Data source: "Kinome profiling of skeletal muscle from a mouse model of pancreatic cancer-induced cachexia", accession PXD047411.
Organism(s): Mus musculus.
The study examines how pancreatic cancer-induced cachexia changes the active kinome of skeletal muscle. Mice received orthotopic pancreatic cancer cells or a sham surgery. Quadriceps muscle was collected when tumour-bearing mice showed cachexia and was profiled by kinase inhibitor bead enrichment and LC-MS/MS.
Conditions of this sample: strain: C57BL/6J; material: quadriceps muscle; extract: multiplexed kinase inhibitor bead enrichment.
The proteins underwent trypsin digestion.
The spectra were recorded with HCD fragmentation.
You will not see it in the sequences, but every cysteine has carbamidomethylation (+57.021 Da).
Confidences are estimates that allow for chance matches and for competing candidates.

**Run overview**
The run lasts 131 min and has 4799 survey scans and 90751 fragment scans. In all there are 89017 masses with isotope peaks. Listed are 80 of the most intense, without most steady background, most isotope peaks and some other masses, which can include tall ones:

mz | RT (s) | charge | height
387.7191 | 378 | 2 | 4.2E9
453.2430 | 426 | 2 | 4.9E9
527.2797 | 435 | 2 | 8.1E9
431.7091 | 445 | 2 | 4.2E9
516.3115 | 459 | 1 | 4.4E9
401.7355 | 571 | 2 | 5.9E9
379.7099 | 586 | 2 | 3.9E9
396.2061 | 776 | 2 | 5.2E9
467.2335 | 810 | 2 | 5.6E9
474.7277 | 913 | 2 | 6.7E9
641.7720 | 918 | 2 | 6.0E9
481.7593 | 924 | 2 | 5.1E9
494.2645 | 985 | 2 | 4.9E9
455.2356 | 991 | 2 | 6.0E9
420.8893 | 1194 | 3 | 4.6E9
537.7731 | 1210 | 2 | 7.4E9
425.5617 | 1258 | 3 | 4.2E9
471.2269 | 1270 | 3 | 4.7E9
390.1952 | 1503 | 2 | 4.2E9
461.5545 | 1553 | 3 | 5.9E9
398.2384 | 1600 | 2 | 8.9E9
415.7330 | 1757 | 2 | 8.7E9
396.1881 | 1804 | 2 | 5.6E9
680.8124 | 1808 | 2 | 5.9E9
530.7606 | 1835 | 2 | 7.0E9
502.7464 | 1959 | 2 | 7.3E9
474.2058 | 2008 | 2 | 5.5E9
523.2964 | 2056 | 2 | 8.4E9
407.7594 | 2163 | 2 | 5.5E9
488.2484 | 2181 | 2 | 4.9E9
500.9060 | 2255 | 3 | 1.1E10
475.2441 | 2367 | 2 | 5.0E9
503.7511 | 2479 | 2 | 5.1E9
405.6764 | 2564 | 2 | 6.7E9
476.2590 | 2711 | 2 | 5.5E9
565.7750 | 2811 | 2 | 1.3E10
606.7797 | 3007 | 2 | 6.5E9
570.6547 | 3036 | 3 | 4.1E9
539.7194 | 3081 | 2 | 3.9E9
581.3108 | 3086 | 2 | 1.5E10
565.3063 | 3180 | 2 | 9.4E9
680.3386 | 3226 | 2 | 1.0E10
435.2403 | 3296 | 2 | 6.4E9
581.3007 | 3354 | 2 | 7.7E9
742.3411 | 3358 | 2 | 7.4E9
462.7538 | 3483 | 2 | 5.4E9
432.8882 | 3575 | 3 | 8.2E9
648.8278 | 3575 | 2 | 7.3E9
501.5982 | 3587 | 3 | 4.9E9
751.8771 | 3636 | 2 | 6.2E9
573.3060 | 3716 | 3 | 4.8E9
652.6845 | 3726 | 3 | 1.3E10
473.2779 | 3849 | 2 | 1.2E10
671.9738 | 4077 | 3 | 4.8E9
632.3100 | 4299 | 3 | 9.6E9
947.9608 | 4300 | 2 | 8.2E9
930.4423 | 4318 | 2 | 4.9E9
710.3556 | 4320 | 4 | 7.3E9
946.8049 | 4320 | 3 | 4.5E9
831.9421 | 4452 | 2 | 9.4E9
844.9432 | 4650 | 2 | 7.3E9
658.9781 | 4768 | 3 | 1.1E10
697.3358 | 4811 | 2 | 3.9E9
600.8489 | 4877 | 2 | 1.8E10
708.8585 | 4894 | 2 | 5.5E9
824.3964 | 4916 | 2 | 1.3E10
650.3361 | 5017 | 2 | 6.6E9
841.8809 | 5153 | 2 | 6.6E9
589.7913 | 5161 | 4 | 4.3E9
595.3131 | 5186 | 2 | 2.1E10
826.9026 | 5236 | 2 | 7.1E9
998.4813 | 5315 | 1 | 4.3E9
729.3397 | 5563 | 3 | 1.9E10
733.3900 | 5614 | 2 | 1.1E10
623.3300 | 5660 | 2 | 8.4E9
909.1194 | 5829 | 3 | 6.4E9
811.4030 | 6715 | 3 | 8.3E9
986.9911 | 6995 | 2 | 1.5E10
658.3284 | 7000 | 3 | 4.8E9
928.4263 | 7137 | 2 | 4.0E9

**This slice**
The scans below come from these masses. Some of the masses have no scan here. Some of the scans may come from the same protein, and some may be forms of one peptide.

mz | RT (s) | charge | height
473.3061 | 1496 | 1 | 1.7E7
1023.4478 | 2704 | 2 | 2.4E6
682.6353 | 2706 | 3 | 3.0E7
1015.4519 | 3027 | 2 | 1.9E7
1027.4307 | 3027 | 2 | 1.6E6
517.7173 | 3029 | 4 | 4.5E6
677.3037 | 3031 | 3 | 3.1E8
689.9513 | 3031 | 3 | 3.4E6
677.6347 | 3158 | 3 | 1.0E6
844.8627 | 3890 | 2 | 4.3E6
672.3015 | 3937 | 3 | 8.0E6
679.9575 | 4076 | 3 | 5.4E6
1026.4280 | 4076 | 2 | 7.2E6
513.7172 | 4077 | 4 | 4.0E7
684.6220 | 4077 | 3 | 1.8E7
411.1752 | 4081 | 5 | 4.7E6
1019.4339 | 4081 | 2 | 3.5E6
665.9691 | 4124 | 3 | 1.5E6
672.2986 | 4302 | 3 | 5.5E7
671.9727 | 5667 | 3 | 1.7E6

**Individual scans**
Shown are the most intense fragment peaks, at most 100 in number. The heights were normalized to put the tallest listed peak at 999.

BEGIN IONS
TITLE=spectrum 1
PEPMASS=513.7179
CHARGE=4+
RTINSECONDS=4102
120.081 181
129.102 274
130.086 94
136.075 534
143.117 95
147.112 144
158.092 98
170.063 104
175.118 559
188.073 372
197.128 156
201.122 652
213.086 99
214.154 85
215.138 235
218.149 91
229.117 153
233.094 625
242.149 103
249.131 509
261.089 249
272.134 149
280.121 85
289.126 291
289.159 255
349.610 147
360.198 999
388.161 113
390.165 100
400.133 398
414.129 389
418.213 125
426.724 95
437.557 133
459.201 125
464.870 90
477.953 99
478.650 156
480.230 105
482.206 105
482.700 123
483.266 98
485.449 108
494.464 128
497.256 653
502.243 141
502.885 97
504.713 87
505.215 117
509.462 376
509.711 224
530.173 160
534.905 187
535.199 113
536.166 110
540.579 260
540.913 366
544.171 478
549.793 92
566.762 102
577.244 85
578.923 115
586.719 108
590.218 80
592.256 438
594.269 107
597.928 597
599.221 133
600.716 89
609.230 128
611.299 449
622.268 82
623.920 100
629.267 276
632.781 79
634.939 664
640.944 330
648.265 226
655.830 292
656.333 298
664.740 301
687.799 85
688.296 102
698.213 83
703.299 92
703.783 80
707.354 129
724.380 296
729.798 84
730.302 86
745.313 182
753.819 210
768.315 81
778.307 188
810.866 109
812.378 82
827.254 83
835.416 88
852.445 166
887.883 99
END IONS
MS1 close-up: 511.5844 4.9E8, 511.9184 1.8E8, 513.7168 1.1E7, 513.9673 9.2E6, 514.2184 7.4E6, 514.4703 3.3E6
Peak annotations: [(175.118, "y1 +R"), (289.159, "y2 +N"), (360.198, "y3 +A"), (497.256, "y4 +H"), (249.131, "y4^2+"), (611.299, "y5 +N"), (724.380, "y6 +L"), (852.445, "y7 +Q"), (426.724, "y7^2+"), (483.266, "y8^2+ +I"), (566.762, "y9^2+ +E(+37.95)"), (464.870, "y11^3+ +EM"), (753.819, "y12^2+ +N"), (502.885, "y12^3+"), (540.579, "y13^3+ +L"), (578.923, "y14^3+ +D"), (597.928, "y15^3+ +G"), (640.944, "y16^3+ +E"), (261.089, "b2 +ME"), (158.092, "y1-NH3"), (272.134, "y2-NH3"), (480.230, "y4-NH3"), (594.269, "y5-NH3"), (707.354, "y6-NH3"), (835.416, "y7-NH3"), (418.213, "y7-NH3^2+"), (687.799, "y11-H2O^2+"), (745.313, "y12-NH3^2+"), (887.883, "y15-NH3^2+"), (233.094, "a2"), (509.462, "precursor-NH3^4+"), (201.122, "internal DL-CO"), (214.154, "internal IQ-CO"), (229.117, "internal DL"), (242.149, "internal IQ"), (509.711, "precursor-NH3^4+ isotope"), (540.913, "y13^3+ isotope"), (688.296, "y11-H2O^2+ isotope")]
Top candidate: MEGDLNEMEIQLNHANR with a calcium ion in place of two protons (+37.947 Da); the site is not settled
Probability: 0.90

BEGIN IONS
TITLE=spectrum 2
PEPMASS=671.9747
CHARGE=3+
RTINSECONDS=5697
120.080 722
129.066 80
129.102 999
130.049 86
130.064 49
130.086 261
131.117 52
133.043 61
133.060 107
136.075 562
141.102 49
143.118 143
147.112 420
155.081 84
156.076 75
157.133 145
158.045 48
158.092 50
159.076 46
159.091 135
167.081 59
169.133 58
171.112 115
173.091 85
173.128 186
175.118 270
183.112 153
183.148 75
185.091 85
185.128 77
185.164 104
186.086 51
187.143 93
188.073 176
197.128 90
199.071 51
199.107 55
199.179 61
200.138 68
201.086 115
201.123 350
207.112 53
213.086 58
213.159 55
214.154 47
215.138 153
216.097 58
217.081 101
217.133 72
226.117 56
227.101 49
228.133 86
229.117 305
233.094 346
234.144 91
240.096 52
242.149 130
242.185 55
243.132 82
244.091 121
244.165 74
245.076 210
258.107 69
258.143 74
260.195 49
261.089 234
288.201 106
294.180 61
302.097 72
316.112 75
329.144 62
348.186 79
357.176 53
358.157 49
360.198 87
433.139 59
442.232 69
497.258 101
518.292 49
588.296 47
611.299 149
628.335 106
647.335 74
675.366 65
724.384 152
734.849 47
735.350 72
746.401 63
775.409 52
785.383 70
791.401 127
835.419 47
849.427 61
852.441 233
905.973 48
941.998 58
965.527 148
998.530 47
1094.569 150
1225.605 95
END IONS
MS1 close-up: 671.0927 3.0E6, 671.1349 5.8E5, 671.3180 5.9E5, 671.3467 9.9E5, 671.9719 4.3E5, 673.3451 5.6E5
Relative to scan 1, this peptide measures about 37.94 Da lighter. Shared peaks include that scan's b2, y1, y3, y4, y5, y6 and y7. Moved by the same mass, divided by the ion's charge: that scan's y12^2+ to 734.849.
Peak annotations: [(175.118, "y1 +R"), (360.198, "y3 +AN"), (497.258, "y4 +H"), (611.299, "y5 +N"), (724.384, "y6 +L"), (852.441, "y7 +Q"), (965.527, "y8 +I"), (1094.569, "y9 +E"), (1225.605, "y10 +M"), (734.849, "y12^2+ +NE"), (791.401, "y13^2+ +L"), (261.089, "b2 +ME"), (433.139, "b4 +GD"), (158.092, "y1-NH3"), (835.419, "y7-NH3"), (233.094, "a2"), (735.350, "y12^2+ isotope")]
Top candidate: MEGDLNEMEIQLNHANR
Probability: 0.99

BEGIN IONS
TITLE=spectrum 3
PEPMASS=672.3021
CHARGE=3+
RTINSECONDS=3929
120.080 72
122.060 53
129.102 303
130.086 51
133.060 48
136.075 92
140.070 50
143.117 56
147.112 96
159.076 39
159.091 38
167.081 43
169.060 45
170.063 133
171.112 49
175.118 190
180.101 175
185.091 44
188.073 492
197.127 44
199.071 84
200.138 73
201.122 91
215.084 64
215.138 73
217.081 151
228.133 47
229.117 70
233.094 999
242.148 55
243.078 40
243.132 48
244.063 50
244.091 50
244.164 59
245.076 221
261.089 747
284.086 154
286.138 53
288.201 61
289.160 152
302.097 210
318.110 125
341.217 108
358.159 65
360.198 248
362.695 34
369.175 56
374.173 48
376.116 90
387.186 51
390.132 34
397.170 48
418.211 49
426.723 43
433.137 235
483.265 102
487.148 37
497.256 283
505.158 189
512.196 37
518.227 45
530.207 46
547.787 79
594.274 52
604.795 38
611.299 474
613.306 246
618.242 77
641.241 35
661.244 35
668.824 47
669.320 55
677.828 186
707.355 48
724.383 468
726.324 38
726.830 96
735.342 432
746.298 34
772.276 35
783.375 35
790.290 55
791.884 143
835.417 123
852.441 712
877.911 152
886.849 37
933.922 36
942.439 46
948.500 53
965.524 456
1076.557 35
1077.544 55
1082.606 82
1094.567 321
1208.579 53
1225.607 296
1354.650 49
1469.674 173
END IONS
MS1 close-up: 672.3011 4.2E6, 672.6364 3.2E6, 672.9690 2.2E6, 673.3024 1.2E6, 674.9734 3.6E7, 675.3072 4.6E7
Compared with scan 2, the neutral mass is about 0.98 Da heavier. Recurring here: scan 2's y3, y4, y5, y6, y7, y8, y9 and y10. Moved by the same mass, divided by the ion's charge: scan 2's y12^2+ to 735.342, y13^2+ to 791.884.
Peak annotations: [(175.118, "y1 +R"), (289.160, "y2 +N"), (360.198, "y3 +A"), (497.256, "y4 +H"), (611.299, "y5 +N"), (724.383, "y6 +L"), (362.695, "y6^2+"), (852.441, "y7 +Q"), (426.723, "y7^2+"), (965.524, "y8 +I"), (483.265, "y8^2+"), (1094.567, "y9 +E"), (547.787, "y9^2+"), (1225.607, "y10 +M"), (613.306, "y10^2+"), (1354.650, "y11 +E"), (677.828, "y11^2+"), (1469.674, "y12 +N(+0.98)"), (735.342, "y12^2+"), (791.884, "y13^2+ +L"), (877.911, "y15^2+ +GD"), (261.089, "b2 +ME"), (318.110, "b3 +G"), (433.137, "b4 +D"), (661.244, "b6 +LN(+0.98)"), (790.290, "b7 +E"), (594.274, "y5-NH3"), (707.355, "y6-NH3"), (835.417, "y7-NH3"), (418.211, "y7-NH3^2+"), (948.500, "y8-NH3"), (1076.557, "y9-H2O"), (1077.544, "y9-NH3"), (1208.579, "y10-NH3"), (604.795, "y10-NH3^2+"), (668.824, "y11-H2O^2+"), (669.320, "y11-NH3^2+"), (726.830, "y12-NH3^2+"), (783.375, "y13-NH3^2+"), (933.922, "y16-NH3^2+"), (243.078, "b2-H2O"), (772.276, "b7-H2O"), (233.094, "a2"), (200.138, "internal LN-CO"), (201.122, "internal DL-CO"), (215.138, "internal EI-CO"), (217.081, "internal N(+0.98)E-CO"), (228.133, "internal LN"), (229.117, "internal DL"), (242.148, "internal IQ"), (243.132, "internal EI"), (245.076, "internal N(+0.98)E"), (284.086, "internal EGD-H2O"), (286.138, "internal GDL"), (302.097, "internal EGD"), (358.159, "internal LN(+0.98)E"), (374.173, "internal MEI"), (376.116, "internal N(+0.98)EM"), (390.132, "internal EME"), (505.158, "internal N(+0.98)EME")]
Top candidate: MEGDLN(+0.98)EMEIQLNHANR
Probability: 0.99

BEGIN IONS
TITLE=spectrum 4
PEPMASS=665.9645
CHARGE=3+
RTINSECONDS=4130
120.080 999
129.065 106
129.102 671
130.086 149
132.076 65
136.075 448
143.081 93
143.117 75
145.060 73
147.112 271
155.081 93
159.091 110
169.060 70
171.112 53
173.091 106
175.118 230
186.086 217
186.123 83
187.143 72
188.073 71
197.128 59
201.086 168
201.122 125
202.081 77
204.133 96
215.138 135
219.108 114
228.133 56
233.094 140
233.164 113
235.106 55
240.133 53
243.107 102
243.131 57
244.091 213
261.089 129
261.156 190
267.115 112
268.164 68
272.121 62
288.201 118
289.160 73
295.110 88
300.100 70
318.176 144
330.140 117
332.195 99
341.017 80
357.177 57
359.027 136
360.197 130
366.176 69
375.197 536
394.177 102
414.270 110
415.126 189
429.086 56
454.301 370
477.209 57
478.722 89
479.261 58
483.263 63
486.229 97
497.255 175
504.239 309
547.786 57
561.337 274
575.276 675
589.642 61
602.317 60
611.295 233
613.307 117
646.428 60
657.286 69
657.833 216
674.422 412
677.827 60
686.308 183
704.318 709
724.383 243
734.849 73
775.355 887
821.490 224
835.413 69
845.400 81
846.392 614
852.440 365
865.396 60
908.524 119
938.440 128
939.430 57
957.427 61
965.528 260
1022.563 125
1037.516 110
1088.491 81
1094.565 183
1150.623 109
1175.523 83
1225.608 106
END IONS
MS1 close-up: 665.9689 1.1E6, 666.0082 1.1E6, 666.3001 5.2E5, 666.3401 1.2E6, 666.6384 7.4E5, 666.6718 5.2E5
Against scan 2, the neutral mass is about 18.03 Da lighter. Shared peaks include scan 2's y4, y5, y6, y7, y8, y9, y10 and y12^2+.
Peak annotations: [(175.118, "y1 +R"), (289.160, "y2 +N"), (360.197, "y3 +A"), (497.255, "y4 +H"), (611.295, "y5 +N"), (724.383, "y6 +L"), (852.440, "y7 +Q"), (965.528, "y8 +I"), (483.263, "y8^2+"), (1094.565, "y9 +E"), (547.786, "y9^2+"), (1225.608, "y10 +M"), (613.307, "y10^2+"), (677.827, "y11^2+ +E"), (734.849, "y12^2+ +N"), (261.089, "b2 +ME"), (415.126, "b4 +GD(-18.01)"), (835.413, "y7-NH3"), (300.100, "b3-H2O"), (233.094, "a2")]
Top candidate: MEGD(-18.01)LNEMEIQLNHANR
Probability: 0.85

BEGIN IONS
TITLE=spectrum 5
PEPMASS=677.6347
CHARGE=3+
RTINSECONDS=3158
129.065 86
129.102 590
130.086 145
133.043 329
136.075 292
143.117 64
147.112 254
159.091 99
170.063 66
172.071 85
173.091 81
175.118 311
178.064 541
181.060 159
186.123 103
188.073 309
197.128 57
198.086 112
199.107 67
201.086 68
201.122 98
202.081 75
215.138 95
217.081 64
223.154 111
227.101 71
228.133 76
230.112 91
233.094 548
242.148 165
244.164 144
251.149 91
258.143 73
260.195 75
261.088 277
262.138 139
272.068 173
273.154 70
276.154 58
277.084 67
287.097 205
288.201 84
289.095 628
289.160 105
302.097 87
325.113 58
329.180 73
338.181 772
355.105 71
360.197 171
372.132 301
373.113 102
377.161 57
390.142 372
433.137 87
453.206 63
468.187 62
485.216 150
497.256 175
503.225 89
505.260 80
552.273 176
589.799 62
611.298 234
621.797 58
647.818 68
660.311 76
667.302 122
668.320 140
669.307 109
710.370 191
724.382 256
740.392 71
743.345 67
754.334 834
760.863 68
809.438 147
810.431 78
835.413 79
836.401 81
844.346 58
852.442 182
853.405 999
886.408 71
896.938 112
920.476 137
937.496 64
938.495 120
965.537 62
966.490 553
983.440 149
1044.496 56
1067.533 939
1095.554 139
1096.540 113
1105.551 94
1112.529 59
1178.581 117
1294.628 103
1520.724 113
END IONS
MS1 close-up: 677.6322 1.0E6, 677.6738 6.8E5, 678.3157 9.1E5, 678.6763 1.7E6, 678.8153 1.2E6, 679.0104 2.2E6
Peak annotations: [(175.118, "y1 +R"), (289.160, "y2 +N"), (360.197, "y3 +A"), (497.256, "y4 +H"), (611.298, "y5 +N"), (724.382, "y6 +L"), (852.442, "y7 +Q"), (743.345, "y12^2+"), (261.088, "b2 +ME"), (433.137, "b4 +GD"), (835.413, "y7-NH3"), (233.094, "a2")]
Top candidate: MEGDLN(+0.98)EM(+15.99)EIQLNHANR
Probability: 0.15
Other contenders: MEGDLNEM(+15.99)EIQ(+0.98)LNHANR (0.15)
Same sequence; the site is what is uncertain.

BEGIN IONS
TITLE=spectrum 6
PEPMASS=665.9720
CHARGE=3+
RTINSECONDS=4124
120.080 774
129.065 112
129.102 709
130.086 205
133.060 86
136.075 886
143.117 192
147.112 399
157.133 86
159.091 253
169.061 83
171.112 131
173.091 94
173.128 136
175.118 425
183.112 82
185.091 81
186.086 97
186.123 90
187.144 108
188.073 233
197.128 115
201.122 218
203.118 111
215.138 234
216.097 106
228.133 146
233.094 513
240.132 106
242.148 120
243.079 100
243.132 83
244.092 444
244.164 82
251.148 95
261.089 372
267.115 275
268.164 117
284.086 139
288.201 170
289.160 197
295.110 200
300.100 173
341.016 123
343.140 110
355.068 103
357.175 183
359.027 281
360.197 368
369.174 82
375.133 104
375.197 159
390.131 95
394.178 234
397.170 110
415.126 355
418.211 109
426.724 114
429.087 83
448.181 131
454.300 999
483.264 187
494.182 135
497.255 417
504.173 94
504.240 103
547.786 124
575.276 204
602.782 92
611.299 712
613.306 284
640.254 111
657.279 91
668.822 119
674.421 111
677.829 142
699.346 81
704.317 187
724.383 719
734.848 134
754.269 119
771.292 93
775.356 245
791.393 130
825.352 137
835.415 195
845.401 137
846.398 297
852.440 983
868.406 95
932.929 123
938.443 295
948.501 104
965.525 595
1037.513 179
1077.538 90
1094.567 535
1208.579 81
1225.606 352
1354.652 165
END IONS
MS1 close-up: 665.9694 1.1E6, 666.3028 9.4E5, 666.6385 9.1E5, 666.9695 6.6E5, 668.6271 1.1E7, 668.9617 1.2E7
The same precursor as scan 4 and at about the same time. Shared peaks include scan 4's y8, y8^2+, y9, y9^2+, y10, y10^2+, y11^2+ and y12^2+.
Peak annotations: [(175.118, "y1 +R"), (289.160, "y2 +N"), (360.197, "y3 +A"), (497.255, "y4 +H"), (611.299, "y5 +N"), (724.383, "y6 +L"), (852.440, "y7 +Q"), (426.724, "y7^2+"), (965.525, "y8 +I"), (483.264, "y8^2+"), (1094.567, "y9 +E"), (547.786, "y9^2+"), (1225.606, "y10 +M"), (613.306, "y10^2+"), (1354.652, "y11 +E"), (677.829, "y11^2+"), (734.848, "y12^2+ +N"), (791.393, "y13^2+ +L"), (868.406, "y15^2+ +GD(-18.01)"), (932.929, "y16^2+ +E"), (261.089, "b2 +ME"), (415.126, "b4 +GD(-18.01)"), (771.292, "b7 +LNE"), (835.415, "y7-NH3"), (418.211, "y7-NH3^2+"), (948.501, "y8-NH3"), (1077.538, "y9-NH3"), (1208.579, "y10-NH3"), (668.822, "y11-H2O^2+"), (243.079, "b2-H2O"), (300.100, "b3-H2O"), (754.269, "b7-NH3"), (233.094, "a2"), (186.086, "internal AN"), (215.138, "internal EI-CO"), (216.097, "internal NE-CO"), (228.133, "internal LN"), (242.148, "internal IQ"), (243.132, "internal EI"), (244.092, "internal NE"), (284.086, "internal EGD(-18.01)"), (357.175, "internal LNE"), (375.133, "internal NEM"), (390.131, "internal EME"), (397.170, "internal EGD(-18.01)L"), (504.173, "internal NEME")]
Top candidate: MEGD(-18.01)LNEMEIQLNHANR
Probability: 0.80

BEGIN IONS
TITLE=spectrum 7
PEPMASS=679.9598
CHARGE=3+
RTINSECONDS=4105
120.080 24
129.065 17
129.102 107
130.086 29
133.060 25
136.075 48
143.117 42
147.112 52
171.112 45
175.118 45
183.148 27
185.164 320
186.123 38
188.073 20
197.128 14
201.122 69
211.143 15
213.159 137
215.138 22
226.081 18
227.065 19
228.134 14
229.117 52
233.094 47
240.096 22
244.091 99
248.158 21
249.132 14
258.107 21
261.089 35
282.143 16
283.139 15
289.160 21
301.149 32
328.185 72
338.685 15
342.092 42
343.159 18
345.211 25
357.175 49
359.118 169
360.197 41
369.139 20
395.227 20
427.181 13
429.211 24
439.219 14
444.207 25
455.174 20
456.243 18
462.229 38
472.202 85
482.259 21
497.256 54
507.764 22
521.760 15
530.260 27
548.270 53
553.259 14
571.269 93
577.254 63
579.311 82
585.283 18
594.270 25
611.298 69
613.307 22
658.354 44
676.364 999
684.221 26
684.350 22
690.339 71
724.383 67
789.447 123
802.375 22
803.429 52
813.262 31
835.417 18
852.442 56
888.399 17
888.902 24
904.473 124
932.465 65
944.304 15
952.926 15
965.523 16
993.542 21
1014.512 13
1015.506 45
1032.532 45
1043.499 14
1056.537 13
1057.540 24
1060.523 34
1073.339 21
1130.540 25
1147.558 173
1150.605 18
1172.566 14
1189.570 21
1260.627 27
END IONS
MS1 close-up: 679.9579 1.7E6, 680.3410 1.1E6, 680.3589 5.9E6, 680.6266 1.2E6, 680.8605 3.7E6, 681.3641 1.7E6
Peak annotations: [(175.118, "y1 +R"), (289.160, "y2 +N"), (360.197, "y3 +A"), (497.256, "y4 +H"), (249.132, "y4^2+"), (611.298, "y5 +N"), (724.383, "y6 +L"), (852.442, "y7 +Q"), (965.523, "y8 +I"), (613.307, "y10^2+ +ME"), (261.089, "b2 +ME"), (684.221, "b6"), (813.262, "b7 +E"), (944.304, "b8 +M"), (1073.339, "b9 +E"), (594.270, "y5-NH3"), (835.417, "y7-NH3"), (233.094, "a2")]
Top candidate: MEGDLNEMEIQLNHANR plus an aluminium ion in place of three protons (+23.958 Da), site not determined
Probability: 0.40

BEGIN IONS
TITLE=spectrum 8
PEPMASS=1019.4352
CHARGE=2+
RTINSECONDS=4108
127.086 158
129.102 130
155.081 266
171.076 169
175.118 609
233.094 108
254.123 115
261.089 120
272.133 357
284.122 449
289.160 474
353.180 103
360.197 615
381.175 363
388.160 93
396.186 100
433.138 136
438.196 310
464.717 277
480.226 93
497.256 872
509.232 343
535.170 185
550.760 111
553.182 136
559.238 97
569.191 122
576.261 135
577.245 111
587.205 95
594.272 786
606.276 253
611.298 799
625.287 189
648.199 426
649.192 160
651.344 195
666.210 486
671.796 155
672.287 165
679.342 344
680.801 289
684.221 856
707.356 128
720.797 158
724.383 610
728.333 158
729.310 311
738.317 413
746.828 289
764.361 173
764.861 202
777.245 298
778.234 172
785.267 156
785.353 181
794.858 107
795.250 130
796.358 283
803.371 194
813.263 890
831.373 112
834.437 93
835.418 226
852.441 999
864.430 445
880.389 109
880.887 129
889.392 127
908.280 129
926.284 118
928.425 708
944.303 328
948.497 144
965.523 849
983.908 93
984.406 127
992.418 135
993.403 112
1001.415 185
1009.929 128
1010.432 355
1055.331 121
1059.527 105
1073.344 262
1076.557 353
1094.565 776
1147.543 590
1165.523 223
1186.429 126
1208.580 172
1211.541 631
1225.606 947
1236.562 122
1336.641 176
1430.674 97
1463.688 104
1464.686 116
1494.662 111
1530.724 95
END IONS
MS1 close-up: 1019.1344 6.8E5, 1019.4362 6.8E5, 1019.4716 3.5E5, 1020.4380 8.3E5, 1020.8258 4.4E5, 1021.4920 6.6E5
Peak annotations: none
Top candidate: not identified

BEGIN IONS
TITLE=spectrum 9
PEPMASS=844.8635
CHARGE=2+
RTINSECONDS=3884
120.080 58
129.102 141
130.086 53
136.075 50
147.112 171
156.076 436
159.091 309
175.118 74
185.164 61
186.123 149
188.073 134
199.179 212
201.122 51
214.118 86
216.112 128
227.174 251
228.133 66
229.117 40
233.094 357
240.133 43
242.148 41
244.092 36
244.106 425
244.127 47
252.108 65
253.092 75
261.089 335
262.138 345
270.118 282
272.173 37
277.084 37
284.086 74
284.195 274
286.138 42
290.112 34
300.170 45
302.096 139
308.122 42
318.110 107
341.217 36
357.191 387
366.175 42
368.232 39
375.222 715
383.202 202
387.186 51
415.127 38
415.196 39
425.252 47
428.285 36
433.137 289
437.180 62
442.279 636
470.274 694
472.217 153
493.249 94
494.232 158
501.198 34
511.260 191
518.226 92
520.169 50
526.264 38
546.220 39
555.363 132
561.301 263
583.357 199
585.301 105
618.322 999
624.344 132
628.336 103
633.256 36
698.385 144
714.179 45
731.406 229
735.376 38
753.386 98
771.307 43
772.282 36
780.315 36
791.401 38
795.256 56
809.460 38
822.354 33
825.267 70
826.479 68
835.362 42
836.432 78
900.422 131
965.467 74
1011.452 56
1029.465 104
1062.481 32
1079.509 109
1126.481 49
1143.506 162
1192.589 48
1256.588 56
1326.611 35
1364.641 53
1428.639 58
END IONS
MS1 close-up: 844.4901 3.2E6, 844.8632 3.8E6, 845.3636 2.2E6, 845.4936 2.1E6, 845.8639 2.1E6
Relative to scan 2, the neutral mass is about 325.19 Da lighter. Shared peaks include scan 2's b2 and b4. Moved by the same mass: that scan's y10 to 900.422 (y7 here).
Peak annotations: [(156.076, "y1 +H"), (270.118, "y2 +N"), (383.202, "y3 +L"), (511.260, "y4 +Q"), (624.344, "y5 +I"), (753.386, "y6 +E"), (900.422, "y7 +M(+15.99)"), (1029.465, "y8 +E"), (1143.506, "y9 +N"), (1256.588, "y10 +L"), (1428.639, "y12 +GD"), (261.089, "b2 +ME"), (318.110, "b3 +G"), (433.137, "b4 +D"), (546.220, "b5 +L"), (252.108, "y2-H2O"), (253.092, "y2-NH3"), (366.175, "y3-NH3"), (493.249, "y4-H2O"), (494.232, "y4-NH3"), (735.376, "y6-H2O"), (965.467, "y8-CH4SO"), (1011.452, "y8-H2O"), (1079.509, "y9-CH4SO"), (1126.481, "y9-NH3"), (1192.589, "y10-CH4SO"), (1364.641, "y12-CH4SO"), (415.127, "b4-H2O"), (772.282, "b7-NH3"), (233.094, "a2"), (290.112, "a3"), (518.226, "a5"), (284.086, "internal EGD-H2O"), (286.138, "internal GDL"), (302.096, "internal EGD"), (520.169, "internal NEM(+15.99)E")]
Top candidate: MEGDLNEM(+15.99)EIQLNH
Probability: 0.99

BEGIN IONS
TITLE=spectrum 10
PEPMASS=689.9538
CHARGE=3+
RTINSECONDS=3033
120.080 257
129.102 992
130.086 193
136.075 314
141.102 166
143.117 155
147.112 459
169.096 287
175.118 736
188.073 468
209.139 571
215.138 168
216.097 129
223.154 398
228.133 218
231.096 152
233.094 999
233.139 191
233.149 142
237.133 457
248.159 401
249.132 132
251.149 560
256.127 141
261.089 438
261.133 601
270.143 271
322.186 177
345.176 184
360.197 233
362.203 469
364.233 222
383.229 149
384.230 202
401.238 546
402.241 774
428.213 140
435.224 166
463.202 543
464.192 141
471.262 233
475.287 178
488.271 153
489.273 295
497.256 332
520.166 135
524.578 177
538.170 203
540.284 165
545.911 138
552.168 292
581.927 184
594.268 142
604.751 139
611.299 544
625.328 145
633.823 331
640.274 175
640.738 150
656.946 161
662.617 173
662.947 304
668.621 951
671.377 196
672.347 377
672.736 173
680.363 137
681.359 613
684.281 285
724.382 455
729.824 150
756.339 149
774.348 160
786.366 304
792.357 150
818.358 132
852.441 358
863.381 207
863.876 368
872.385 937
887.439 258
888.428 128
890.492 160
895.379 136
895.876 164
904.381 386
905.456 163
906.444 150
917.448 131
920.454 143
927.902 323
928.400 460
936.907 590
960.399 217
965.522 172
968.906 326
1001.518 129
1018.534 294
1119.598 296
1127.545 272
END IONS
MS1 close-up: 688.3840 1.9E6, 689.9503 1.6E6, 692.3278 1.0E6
Relative to scan 1, the neutral mass is about 16.00 Da heavier. The peaks in common include scan 1's b2, y1, y3, y4, y4^2+, y5, y6 and y7.
Peak annotations: [(175.118, "y1 +R"), (360.197, "y3 +AN"), (497.256, "y4 +H"), (249.132, "y4^2+"), (611.299, "y5 +N"), (724.382, "y6 +L"), (852.441, "y7 +Q"), (965.522, "y8 +I"), (640.274, "y10^2+ +M(+15.99)E(+37.95)"), (818.358, "y13^2+ +LNE"), (904.381, "y15^2+ +GD"), (968.906, "y16^2+ +E"), (261.089, "b2 +ME"), (594.268, "y5-NH3"), (786.366, "y13-CH4SO^2+"), (872.385, "y15-CH4SO^2+"), (895.379, "y15-H2O^2+"), (895.876, "y15-NH3^2+"), (936.907, "y16-CH4SO^2+"), (960.399, "y16-NH3^2+"), (233.094, "a2"), (668.621, "precursor-CH4SO^3+"), (684.281, "precursor-NH3^3+")]
Top candidate: MEGDLNEM(+15.99)EIQLNHANR, carrying a calcium ion in place of two protons (+37.947 Da) at an undetermined site
Probability: 0.90

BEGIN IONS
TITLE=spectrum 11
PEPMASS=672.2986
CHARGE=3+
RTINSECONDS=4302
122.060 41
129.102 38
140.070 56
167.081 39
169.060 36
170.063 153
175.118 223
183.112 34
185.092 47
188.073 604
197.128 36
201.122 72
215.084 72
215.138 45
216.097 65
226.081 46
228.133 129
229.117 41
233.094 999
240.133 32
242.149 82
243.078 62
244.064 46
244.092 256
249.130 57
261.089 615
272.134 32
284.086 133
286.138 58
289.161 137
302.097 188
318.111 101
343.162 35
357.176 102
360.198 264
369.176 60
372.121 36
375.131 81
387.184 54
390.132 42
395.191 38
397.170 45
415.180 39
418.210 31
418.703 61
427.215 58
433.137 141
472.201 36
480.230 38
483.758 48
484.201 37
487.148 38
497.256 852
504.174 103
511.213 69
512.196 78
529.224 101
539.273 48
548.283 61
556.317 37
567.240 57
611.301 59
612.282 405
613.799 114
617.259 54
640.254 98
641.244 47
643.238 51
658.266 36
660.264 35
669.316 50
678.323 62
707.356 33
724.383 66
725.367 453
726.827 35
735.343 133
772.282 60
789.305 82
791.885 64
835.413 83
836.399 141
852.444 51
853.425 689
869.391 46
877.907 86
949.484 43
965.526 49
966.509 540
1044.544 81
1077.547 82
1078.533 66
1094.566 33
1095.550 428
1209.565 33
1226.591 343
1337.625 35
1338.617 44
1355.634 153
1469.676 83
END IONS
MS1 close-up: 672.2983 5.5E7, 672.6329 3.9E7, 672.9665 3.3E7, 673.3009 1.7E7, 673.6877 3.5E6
The same precursor as scan 3, but 6 min later. A modification may sit on another residue here, which would move the fragments between the two sites. Shared peaks include scan 3's y1, y2, y3, y4, y12, y12^2+, y13^2+ and y15^2+.
Peak annotations: [(175.118, "y1 +R"), (289.161, "y2 +N"), (360.198, "y3 +A"), (497.256, "y4 +H"), (249.130, "y4^2+"), (612.282, "y5 +N(+0.98)"), (725.367, "y6 +L"), (853.425, "y7 +Q"), (427.215, "y7^2+"), (966.509, "y8 +I"), (483.758, "y8^2+"), (1095.550, "y9 +E"), (548.283, "y9^2+"), (1226.591, "y10 +M"), (613.799, "y10^2+"), (1355.634, "y11 +E"), (678.323, "y11^2+"), (1469.676, "y12 +N"), (735.343, "y12^2+"), (791.885, "y13^2+ +L"), (877.907, "y15^2+ +GD"), (261.089, "b2 +ME"), (318.111, "b3 +G"), (433.137, "b4 +D"), (660.264, "b6 +LN"), (789.305, "b7 +E"), (272.134, "y2-NH3"), (480.230, "y4-NH3"), (836.399, "y7-NH3"), (418.703, "y7-NH3^2+"), (949.484, "y8-NH3"), (1077.547, "y9-H2O"), (1078.533, "y9-NH3"), (539.273, "y9-H2O^2+"), (1209.565, "y10-NH3"), (1337.625, "y11-H2O"), (1338.617, "y11-NH3"), (669.316, "y11-H2O^2+"), (726.827, "y12-NH3^2+"), (869.391, "y15-NH3^2+"), (243.078, "b2-H2O"), (643.238, "b6-NH3"), (772.282, "b7-NH3"), (233.094, "a2"), (201.122, "internal DL-CO"), (216.097, "internal NE-CO"), (226.081, "internal NE-H2O"), (228.133, "internal LN"), (229.117, "internal DL"), (242.149, "internal IQ"), (244.092, "internal NE"), (284.086, "internal EGD-H2O"), (286.138, "internal GDL"), (302.097, "internal EGD"), (343.162, "internal DLN"), (357.176, "internal LNE"), (372.121, "internal EME-H2O"), (375.131, "internal NEM"), (390.132, "internal EME"), (415.180, "internal EGDL"), (472.201, "internal DLNE"), (504.174, "internal NEME")]
Top candidate: MEGDLNEMEIQLN(+0.98)HANR
Probability: 0.98

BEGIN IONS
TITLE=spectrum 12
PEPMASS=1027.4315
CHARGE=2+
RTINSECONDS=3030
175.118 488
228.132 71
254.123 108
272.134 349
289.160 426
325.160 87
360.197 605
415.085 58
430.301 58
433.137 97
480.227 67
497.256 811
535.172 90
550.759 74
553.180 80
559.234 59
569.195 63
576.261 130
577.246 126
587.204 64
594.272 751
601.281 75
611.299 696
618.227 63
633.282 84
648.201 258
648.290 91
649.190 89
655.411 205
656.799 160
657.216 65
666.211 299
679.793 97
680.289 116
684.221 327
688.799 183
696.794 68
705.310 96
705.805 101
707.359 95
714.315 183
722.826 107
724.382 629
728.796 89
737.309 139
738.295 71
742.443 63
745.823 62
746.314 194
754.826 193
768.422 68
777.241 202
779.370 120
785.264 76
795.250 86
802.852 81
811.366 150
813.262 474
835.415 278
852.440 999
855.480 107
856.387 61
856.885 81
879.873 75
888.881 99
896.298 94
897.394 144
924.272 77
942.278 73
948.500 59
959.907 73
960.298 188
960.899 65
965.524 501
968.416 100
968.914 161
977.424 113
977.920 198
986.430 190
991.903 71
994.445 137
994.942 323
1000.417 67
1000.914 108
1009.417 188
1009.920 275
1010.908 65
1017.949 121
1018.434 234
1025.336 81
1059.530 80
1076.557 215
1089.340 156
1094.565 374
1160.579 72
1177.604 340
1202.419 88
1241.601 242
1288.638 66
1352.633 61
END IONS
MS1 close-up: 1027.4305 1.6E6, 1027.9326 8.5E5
Relative to scan 10, this peptide measures about 13.99 Da lighter. The peaks in common include scan 10's y1, y3, y4, y5, y6, y7 and y8. Shifted by that mass, divided by the ion's charge: scan 10's y13^2+ to 811.366, y15^2+ to 897.394.
Peak annotations: [(175.118, "y1 +R"), (289.160, "y2 +N"), (360.197, "y3 +A"), (497.256, "y4 +H"), (611.299, "y5 +N"), (724.382, "y6 +L"), (852.440, "y7 +Q"), (965.524, "y8 +I"), (1094.565, "y9 +E"), (1241.601, "y10 +M(+15.99)"), (754.826, "y12^2+ +NE(+23.96)"), (811.366, "y13^2+ +L"), (897.394, "y15^2+ +GD"), (433.137, "b4"), (813.262, "b7 +LNE(+23.96)"), (960.298, "b8 +M(+15.99)"), (1089.340, "b9 +E"), (1202.419, "b10 +I"), (272.134, "y2-NH3"), (480.227, "y4-NH3"), (594.272, "y5-NH3"), (707.359, "y6-NH3"), (835.415, "y7-NH3"), (948.500, "y8-NH3"), (1076.557, "y9-H2O"), (1177.604, "y10-CH4SO"), (688.799, "y11-H2O^2+"), (722.826, "y12-CH4SO^2+"), (745.823, "y12-H2O^2+"), (746.314, "y12-NH3^2+"), (779.370, "y13-CH4SO^2+"), (802.852, "y13-NH3^2+"), (888.881, "y15-NH3^2+"), (795.250, "b7-H2O"), (896.298, "b8-CH4SO"), (942.278, "b8-H2O"), (1025.336, "b9-CH4SO"), (785.264, "a7"), (1018.434, "precursor-H2O^2+"), (228.132, "internal LN"), (415.085, "internal NE(+23.96)M(+15.99)")]
Top candidate: MEGDLNEM(+15.99)EIQLNHANR, carrying an aluminium ion in place of three protons (+23.958 Da) at an undetermined site
Probability: 0.90

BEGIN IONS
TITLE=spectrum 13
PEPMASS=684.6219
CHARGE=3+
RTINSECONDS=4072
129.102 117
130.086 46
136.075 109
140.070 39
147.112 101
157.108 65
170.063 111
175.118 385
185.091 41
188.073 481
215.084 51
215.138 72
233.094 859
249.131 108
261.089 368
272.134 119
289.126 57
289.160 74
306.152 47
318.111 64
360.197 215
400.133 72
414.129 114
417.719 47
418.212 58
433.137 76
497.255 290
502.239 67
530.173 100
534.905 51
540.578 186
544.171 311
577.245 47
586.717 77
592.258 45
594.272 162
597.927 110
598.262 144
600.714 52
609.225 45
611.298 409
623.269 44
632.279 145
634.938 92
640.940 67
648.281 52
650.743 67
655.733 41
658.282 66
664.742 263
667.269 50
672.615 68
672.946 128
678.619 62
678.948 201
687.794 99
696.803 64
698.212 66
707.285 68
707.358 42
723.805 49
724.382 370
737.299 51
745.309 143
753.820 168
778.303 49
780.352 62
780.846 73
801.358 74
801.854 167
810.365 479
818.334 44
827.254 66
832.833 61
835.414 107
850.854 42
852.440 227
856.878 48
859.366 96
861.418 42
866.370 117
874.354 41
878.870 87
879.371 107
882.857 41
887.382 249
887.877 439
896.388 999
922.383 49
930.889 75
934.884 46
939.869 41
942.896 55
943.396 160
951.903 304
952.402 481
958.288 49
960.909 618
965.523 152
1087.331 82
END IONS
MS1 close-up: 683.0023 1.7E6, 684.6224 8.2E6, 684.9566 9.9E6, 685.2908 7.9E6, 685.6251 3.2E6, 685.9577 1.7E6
Same neutral mass as scan 1, at another charge and at about the same time. A modification may sit on another residue here, which would move the fragments between the two sites. The peaks in common include scan 1's y4, y4^2+, y5, y6, y7, y12^2+, y15^3+ and y16^3+.
Peak annotations: [(175.118, "y1 +R"), (289.160, "y2 +N"), (360.197, "y3 +A"), (497.255, "y4 +H"), (249.131, "y4^2+"), (611.298, "y5 +N"), (306.152, "y5^2+"), (724.382, "y6 +L"), (852.440, "y7 +Q"), (965.523, "y8 +I"), (696.803, "y11^2+ +E(+37.95)ME"), (753.820, "y12^2+ +N"), (810.365, "y13^2+ +L"), (896.388, "y15^2+ +GD"), (597.927, "y15^3+"), (960.909, "y16^2+ +E"), (640.940, "y16^3+"), (261.089, "b2 +ME"), (318.111, "b3 +G"), (433.137, "b4 +D"), (827.254, "b7 +LNE(+37.95)"), (958.288, "b8 +M"), (1087.331, "b9 +E"), (157.108, "y1-H2O"), (272.134, "y2-NH3"), (594.272, "y5-NH3"), (707.358, "y6-NH3"), (835.414, "y7-NH3"), (418.212, "y7-NH3^2+"), (687.794, "y11-H2O^2+"), (745.309, "y12-NH3^2+"), (801.358, "y13-H2O^2+"), (801.854, "y13-NH3^2+"), (859.366, "y14-NH3^2+"), (887.382, "y15-H2O^2+"), (887.877, "y15-NH3^2+"), (951.903, "y16-H2O^2+"), (952.402, "y16-NH3^2+"), (233.094, "a2"), (678.619, "precursor-H2O^3+"), (678.948, "precursor-NH3^3+"), (598.262, "y15^3+ isotope")]
Top candidate: MEGDLNEMEIQLNHANR and a calcium ion in place of two protons (+37.947 Da), position not fixed by the fragments
Probability: 0.90

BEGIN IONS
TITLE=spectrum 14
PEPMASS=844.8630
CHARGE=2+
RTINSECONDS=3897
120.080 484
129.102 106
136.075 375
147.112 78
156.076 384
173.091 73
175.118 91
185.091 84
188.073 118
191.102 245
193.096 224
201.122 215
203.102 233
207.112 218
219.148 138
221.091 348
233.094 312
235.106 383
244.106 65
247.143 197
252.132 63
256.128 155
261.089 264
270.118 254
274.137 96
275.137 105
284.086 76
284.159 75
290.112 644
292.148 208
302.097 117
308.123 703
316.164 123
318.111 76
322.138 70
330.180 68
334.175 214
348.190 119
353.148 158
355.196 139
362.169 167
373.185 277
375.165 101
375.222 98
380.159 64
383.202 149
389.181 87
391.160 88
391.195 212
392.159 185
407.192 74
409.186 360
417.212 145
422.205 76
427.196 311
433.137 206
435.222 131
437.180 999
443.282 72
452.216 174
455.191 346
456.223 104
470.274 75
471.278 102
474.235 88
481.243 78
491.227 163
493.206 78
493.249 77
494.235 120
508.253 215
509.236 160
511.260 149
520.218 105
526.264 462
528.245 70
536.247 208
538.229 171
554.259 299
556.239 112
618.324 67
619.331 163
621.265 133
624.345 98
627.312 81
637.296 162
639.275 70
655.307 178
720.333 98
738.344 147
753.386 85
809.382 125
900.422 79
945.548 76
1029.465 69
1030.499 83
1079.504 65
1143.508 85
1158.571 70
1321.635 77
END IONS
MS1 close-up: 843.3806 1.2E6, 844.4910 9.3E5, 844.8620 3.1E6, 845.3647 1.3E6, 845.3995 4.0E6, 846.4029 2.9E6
The same precursor as scan 9 and at about the same time. Recurring here: scan 9's y2, y3, y4, y5, y6, y7, y8 and y9.
Peak annotations: [(156.076, "y1 +H"), (270.118, "y2 +N"), (383.202, "y3 +L"), (511.260, "y4 +Q"), (624.345, "y5 +I"), (753.386, "y6 +E"), (900.422, "y7 +M(+15.99)"), (1029.465, "y8 +E"), (1143.508, "y9 +N"), (261.089, "b2 +ME"), (318.111, "b3 +G"), (433.137, "b4 +D"), (493.249, "y4-H2O"), (494.235, "y4-NH3"), (1079.504, "y9-CH4SO"), (233.094, "a2")]
Top candidate: MEGDLNEM(+15.99)EIQLNH
Probability: 0.99

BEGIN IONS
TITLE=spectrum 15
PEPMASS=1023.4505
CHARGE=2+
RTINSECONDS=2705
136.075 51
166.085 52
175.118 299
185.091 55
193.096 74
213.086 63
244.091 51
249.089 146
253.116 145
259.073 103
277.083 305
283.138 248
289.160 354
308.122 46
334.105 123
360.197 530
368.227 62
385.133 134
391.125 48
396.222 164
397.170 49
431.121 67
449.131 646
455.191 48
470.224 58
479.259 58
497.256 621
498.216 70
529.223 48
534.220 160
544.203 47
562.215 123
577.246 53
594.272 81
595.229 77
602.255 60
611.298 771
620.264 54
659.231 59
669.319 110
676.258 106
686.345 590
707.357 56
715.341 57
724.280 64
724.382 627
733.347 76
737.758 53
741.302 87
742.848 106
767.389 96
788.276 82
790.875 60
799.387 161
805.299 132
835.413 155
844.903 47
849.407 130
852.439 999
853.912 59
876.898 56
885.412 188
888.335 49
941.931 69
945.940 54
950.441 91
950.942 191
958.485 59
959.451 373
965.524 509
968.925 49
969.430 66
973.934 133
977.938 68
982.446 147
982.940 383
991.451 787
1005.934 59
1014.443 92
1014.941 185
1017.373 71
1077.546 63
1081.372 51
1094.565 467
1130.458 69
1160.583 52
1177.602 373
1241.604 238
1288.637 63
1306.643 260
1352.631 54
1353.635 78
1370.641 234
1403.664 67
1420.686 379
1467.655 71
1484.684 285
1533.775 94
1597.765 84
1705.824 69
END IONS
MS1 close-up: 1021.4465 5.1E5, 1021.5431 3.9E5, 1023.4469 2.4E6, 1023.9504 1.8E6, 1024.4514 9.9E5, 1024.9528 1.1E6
Relative to scan 12, this peptide measures about 7.96 Da lighter. Shared peaks include that scan's y3, y4, y5, y6, y7, y8, y9 and y10. Shifted by that mass: that scan's b7 to 805.299, b9 to 1081.372.
Peak annotations: [(175.118, "y1 +R"), (289.160, "y2 +N"), (360.197, "y3 +A"), (497.256, "y4 +H"), (611.298, "y5 +N"), (724.382, "y6 +L"), (852.439, "y7 +Q"), (965.524, "y8 +I"), (1094.565, "y9 +E"), (1241.604, "y10 +M(+15.99)"), (1370.641, "y11 +E"), (1484.684, "y12 +N"), (742.848, "y12^2+"), (1597.765, "y13 +L"), (799.387, "y13^2+"), (885.412, "y15^2+ +GD"), (277.083, "b2 +M(+15.99)E"), (334.105, "b3 +G"), (449.131, "b4 +D"), (562.215, "b5 +L"), (676.258, "b6 +N"), (805.299, "b7 +E"), (1081.372, "b9 +M(+15.99)E"), (594.272, "y5-NH3"), (707.357, "y6-NH3"), (835.413, "y7-NH3"), (1077.546, "y9-NH3"), (1177.602, "y10-CH4SO"), (1306.643, "y11-CH4SO"), (1352.631, "y11-H2O"), (1420.686, "y12-CH4SO"), (1467.655, "y12-NH3"), (1533.775, "y13-CH4SO"), (767.389, "y13-CH4SO^2+"), (790.875, "y13-NH3^2+"), (1705.824, "y15-CH4SO"), (876.898, "y15-NH3^2+"), (213.086, "b2-CH4SO"), (259.073, "b2-H2O"), (385.133, "b4-CH4SO"), (431.121, "b4-H2O"), (498.216, "b5-CH4SO"), (544.203, "b5-H2O"), (659.231, "b6-NH3"), (741.302, "b7-CH4SO"), (788.276, "b7-NH3"), (888.335, "b8-CH4SO"), (1017.373, "b9-CH4SO"), (1130.458, "b10-CH4SO"), (249.089, "a2"), (534.220, "a5"), (991.451, "precursor-CH4SO^2+"), (1014.443, "precursor-H2O^2+"), (1014.941, "precursor-NH3^2+"), (244.091, "internal NE"), (391.125, "internal NEM(+15.99)"), (1353.635, "y11-H2O isotope")]
Top candidate: M(+15.99)EGDLNEM(+15.99)EIQLNHANR
Probability: 0.99

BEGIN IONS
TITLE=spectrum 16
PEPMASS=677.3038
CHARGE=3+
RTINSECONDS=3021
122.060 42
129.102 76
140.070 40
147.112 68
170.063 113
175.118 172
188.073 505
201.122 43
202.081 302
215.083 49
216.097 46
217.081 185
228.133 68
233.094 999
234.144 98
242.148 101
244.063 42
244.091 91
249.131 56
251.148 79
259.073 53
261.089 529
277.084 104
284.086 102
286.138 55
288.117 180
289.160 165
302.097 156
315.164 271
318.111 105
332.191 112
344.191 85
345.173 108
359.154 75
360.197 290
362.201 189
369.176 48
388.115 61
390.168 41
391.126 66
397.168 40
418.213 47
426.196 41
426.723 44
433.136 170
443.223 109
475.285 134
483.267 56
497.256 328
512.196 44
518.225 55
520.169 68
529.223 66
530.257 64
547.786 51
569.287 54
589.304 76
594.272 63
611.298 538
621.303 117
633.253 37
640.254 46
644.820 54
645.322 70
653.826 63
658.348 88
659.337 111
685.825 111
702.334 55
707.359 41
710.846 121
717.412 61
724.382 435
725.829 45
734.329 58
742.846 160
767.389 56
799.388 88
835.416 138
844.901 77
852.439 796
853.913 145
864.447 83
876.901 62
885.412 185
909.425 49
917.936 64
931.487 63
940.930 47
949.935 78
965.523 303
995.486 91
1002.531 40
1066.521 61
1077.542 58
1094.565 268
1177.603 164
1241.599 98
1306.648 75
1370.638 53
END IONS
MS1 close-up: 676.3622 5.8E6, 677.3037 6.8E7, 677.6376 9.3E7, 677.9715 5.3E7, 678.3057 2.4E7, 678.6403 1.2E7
Against scan 15, the neutral mass is about 16.00 Da lighter. Recurring here: that scan's y7, y8, y9, y10, y11, y12^2+, y13^2+ and y15^2+. Moved by the same mass: scan 15's b2 to 261.089, b3 to 318.111, b4 to 433.136.
Peak annotations: [(175.118, "y1 +R"), (289.160, "y2 +N"), (360.197, "y3 +A"), (497.256, "y4 +H"), (249.131, "y4^2+"), (611.298, "y5 +N"), (724.382, "y6 +L"), (852.439, "y7 +Q"), (426.723, "y7^2+"), (965.523, "y8 +I"), (483.267, "y8^2+"), (1094.565, "y9 +E"), (547.786, "y9^2+"), (1241.599, "y10 +M(+15.99)"), (621.303, "y10^2+"), (1370.638, "y11 +E"), (685.825, "y11^2+"), (742.846, "y12^2+ +N"), (799.388, "y13^2+ +L"), (885.412, "y15^2+ +GD"), (949.935, "y16^2+ +E"), (261.089, "b2 +ME"), (318.111, "b3 +G"), (433.136, "b4 +D"), (594.272, "y5-NH3"), (707.359, "y6-NH3"), (835.416, "y7-NH3"), (418.213, "y7-NH3^2+"), (1077.542, "y9-NH3"), (1177.603, "y10-CH4SO"), (589.304, "y10-CH4SO^2+"), (1306.648, "y11-CH4SO"), (653.826, "y11-CH4SO^2+"), (710.846, "y12-CH4SO^2+"), (734.329, "y12-NH3^2+"), (767.389, "y13-CH4SO^2+"), (876.901, "y15-NH3^2+"), (917.936, "y16-CH4SO^2+"), (940.930, "y16-H2O^2+"), (233.094, "a2"), (216.097, "internal NE-CO"), (228.133, "internal LN"), (242.148, "internal IQ"), (244.091, "internal NE"), (259.073, "internal EM(+15.99)-H2O"), (277.084, "internal EM(+15.99)"), (284.086, "internal EGD-H2O"), (286.138, "internal GDL"), (302.097, "internal EGD"), (390.168, "internal M(+15.99)EI"), (391.126, "internal NEM(+15.99)"), (518.225, "internal M(+15.99)EIQ"), (520.169, "internal NEM(+15.99)E")]
Top candidate: MEGDLNEM(+15.99)EIQLNHANR
Probability: 0.99

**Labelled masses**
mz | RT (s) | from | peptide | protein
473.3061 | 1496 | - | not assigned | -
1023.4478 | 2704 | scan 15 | M(+15.99)EGDLNEM(+15.99)EIQLNHANR | Myh4 (or a close relative)
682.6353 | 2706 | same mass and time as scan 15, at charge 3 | M(+15.99)EGDLNEM(+15.99)EIQLNHANR | Myh4 (or a close relative)
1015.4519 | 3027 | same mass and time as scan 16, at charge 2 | MEGDLNEM(+15.99)EIQLNHANR | Myh4 (or a close relative)
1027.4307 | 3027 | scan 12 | MEGDLNEM(+15.99)EIQLNHANR, carrying an aluminium ion in place of three protons (+23.958 Da) at an undetermined site | Myh4 (or a close relative)
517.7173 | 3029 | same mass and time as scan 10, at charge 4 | MEGDLNEM(+15.99)EIQLNHANR with a calcium ion in place of two protons (+37.947 Da); the site is not settled | Myh4 (or a close relative)
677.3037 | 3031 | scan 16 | MEGDLNEM(+15.99)EIQLNHANR | Myh4 (or a close relative)
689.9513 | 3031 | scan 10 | MEGDLNEM(+15.99)EIQLNHANR + a calcium ion in place of two protons (+37.947 Da) (site open) | Myh4 (or a close relative)
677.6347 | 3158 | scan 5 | MEGDLN(+0.98)EM(+15.99)EIQLNHANR (only a guess) | Myh4 (or a close relative), if the peptide is right
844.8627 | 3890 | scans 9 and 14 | MEGDLNEM(+15.99)EIQLNH | Myh4 (or a close relative)
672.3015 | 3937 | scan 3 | MEGDLN(+0.98)EMEIQLNHANR | Myh4 (or a close relative)
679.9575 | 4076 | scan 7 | MEGDLNEMEIQLNHANR and an aluminium ion in place of three protons (+23.958 Da), position not fixed by the fragments (only a guess) | Myh4 (or a close relative), if the peptide is right
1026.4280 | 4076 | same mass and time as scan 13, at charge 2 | MEGDLNEMEIQLNHANR with a calcium ion in place of two protons (+37.947 Da); the site is not settled | Myh4 (or a close relative)
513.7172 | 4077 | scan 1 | MEGDLNEMEIQLNHANR with a calcium ion in place of two protons (+37.947 Da); the site is not settled | Myh4 (or a close relative)
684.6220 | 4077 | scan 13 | MEGDLNEMEIQLNHANR + a calcium ion in place of two protons (+37.947 Da) (site open) | Myh4 (or a close relative)
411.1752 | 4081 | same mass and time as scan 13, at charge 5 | MEGDLNEMEIQLNHANR and a calcium ion in place of two protons (+37.947 Da), position not fixed by the fragments | Myh4 (or a close relative)
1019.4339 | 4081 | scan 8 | not assigned | -
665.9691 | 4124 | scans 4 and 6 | MEGD(-18.01)LNEMEIQLNHANR | Myh4 (or a close relative)
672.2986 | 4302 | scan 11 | MEGDLNEMEIQLN(+0.98)HANR | Myh4 (or a close relative)
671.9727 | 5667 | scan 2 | MEGDLNEMEIQLNHANR | Myh4 (or a close relative)

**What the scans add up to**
- Scans 1, 2, 3, 4, 9, 10, 11, 12, 13, 14, 15 and 16: 2 peptides of Myosin-4 (Myh4, Q5SX39). These scans cover residues 1622-1638 of its 1939 residues. Each could also come from a close relative. Scans 5, 6 and 7 may belong here too.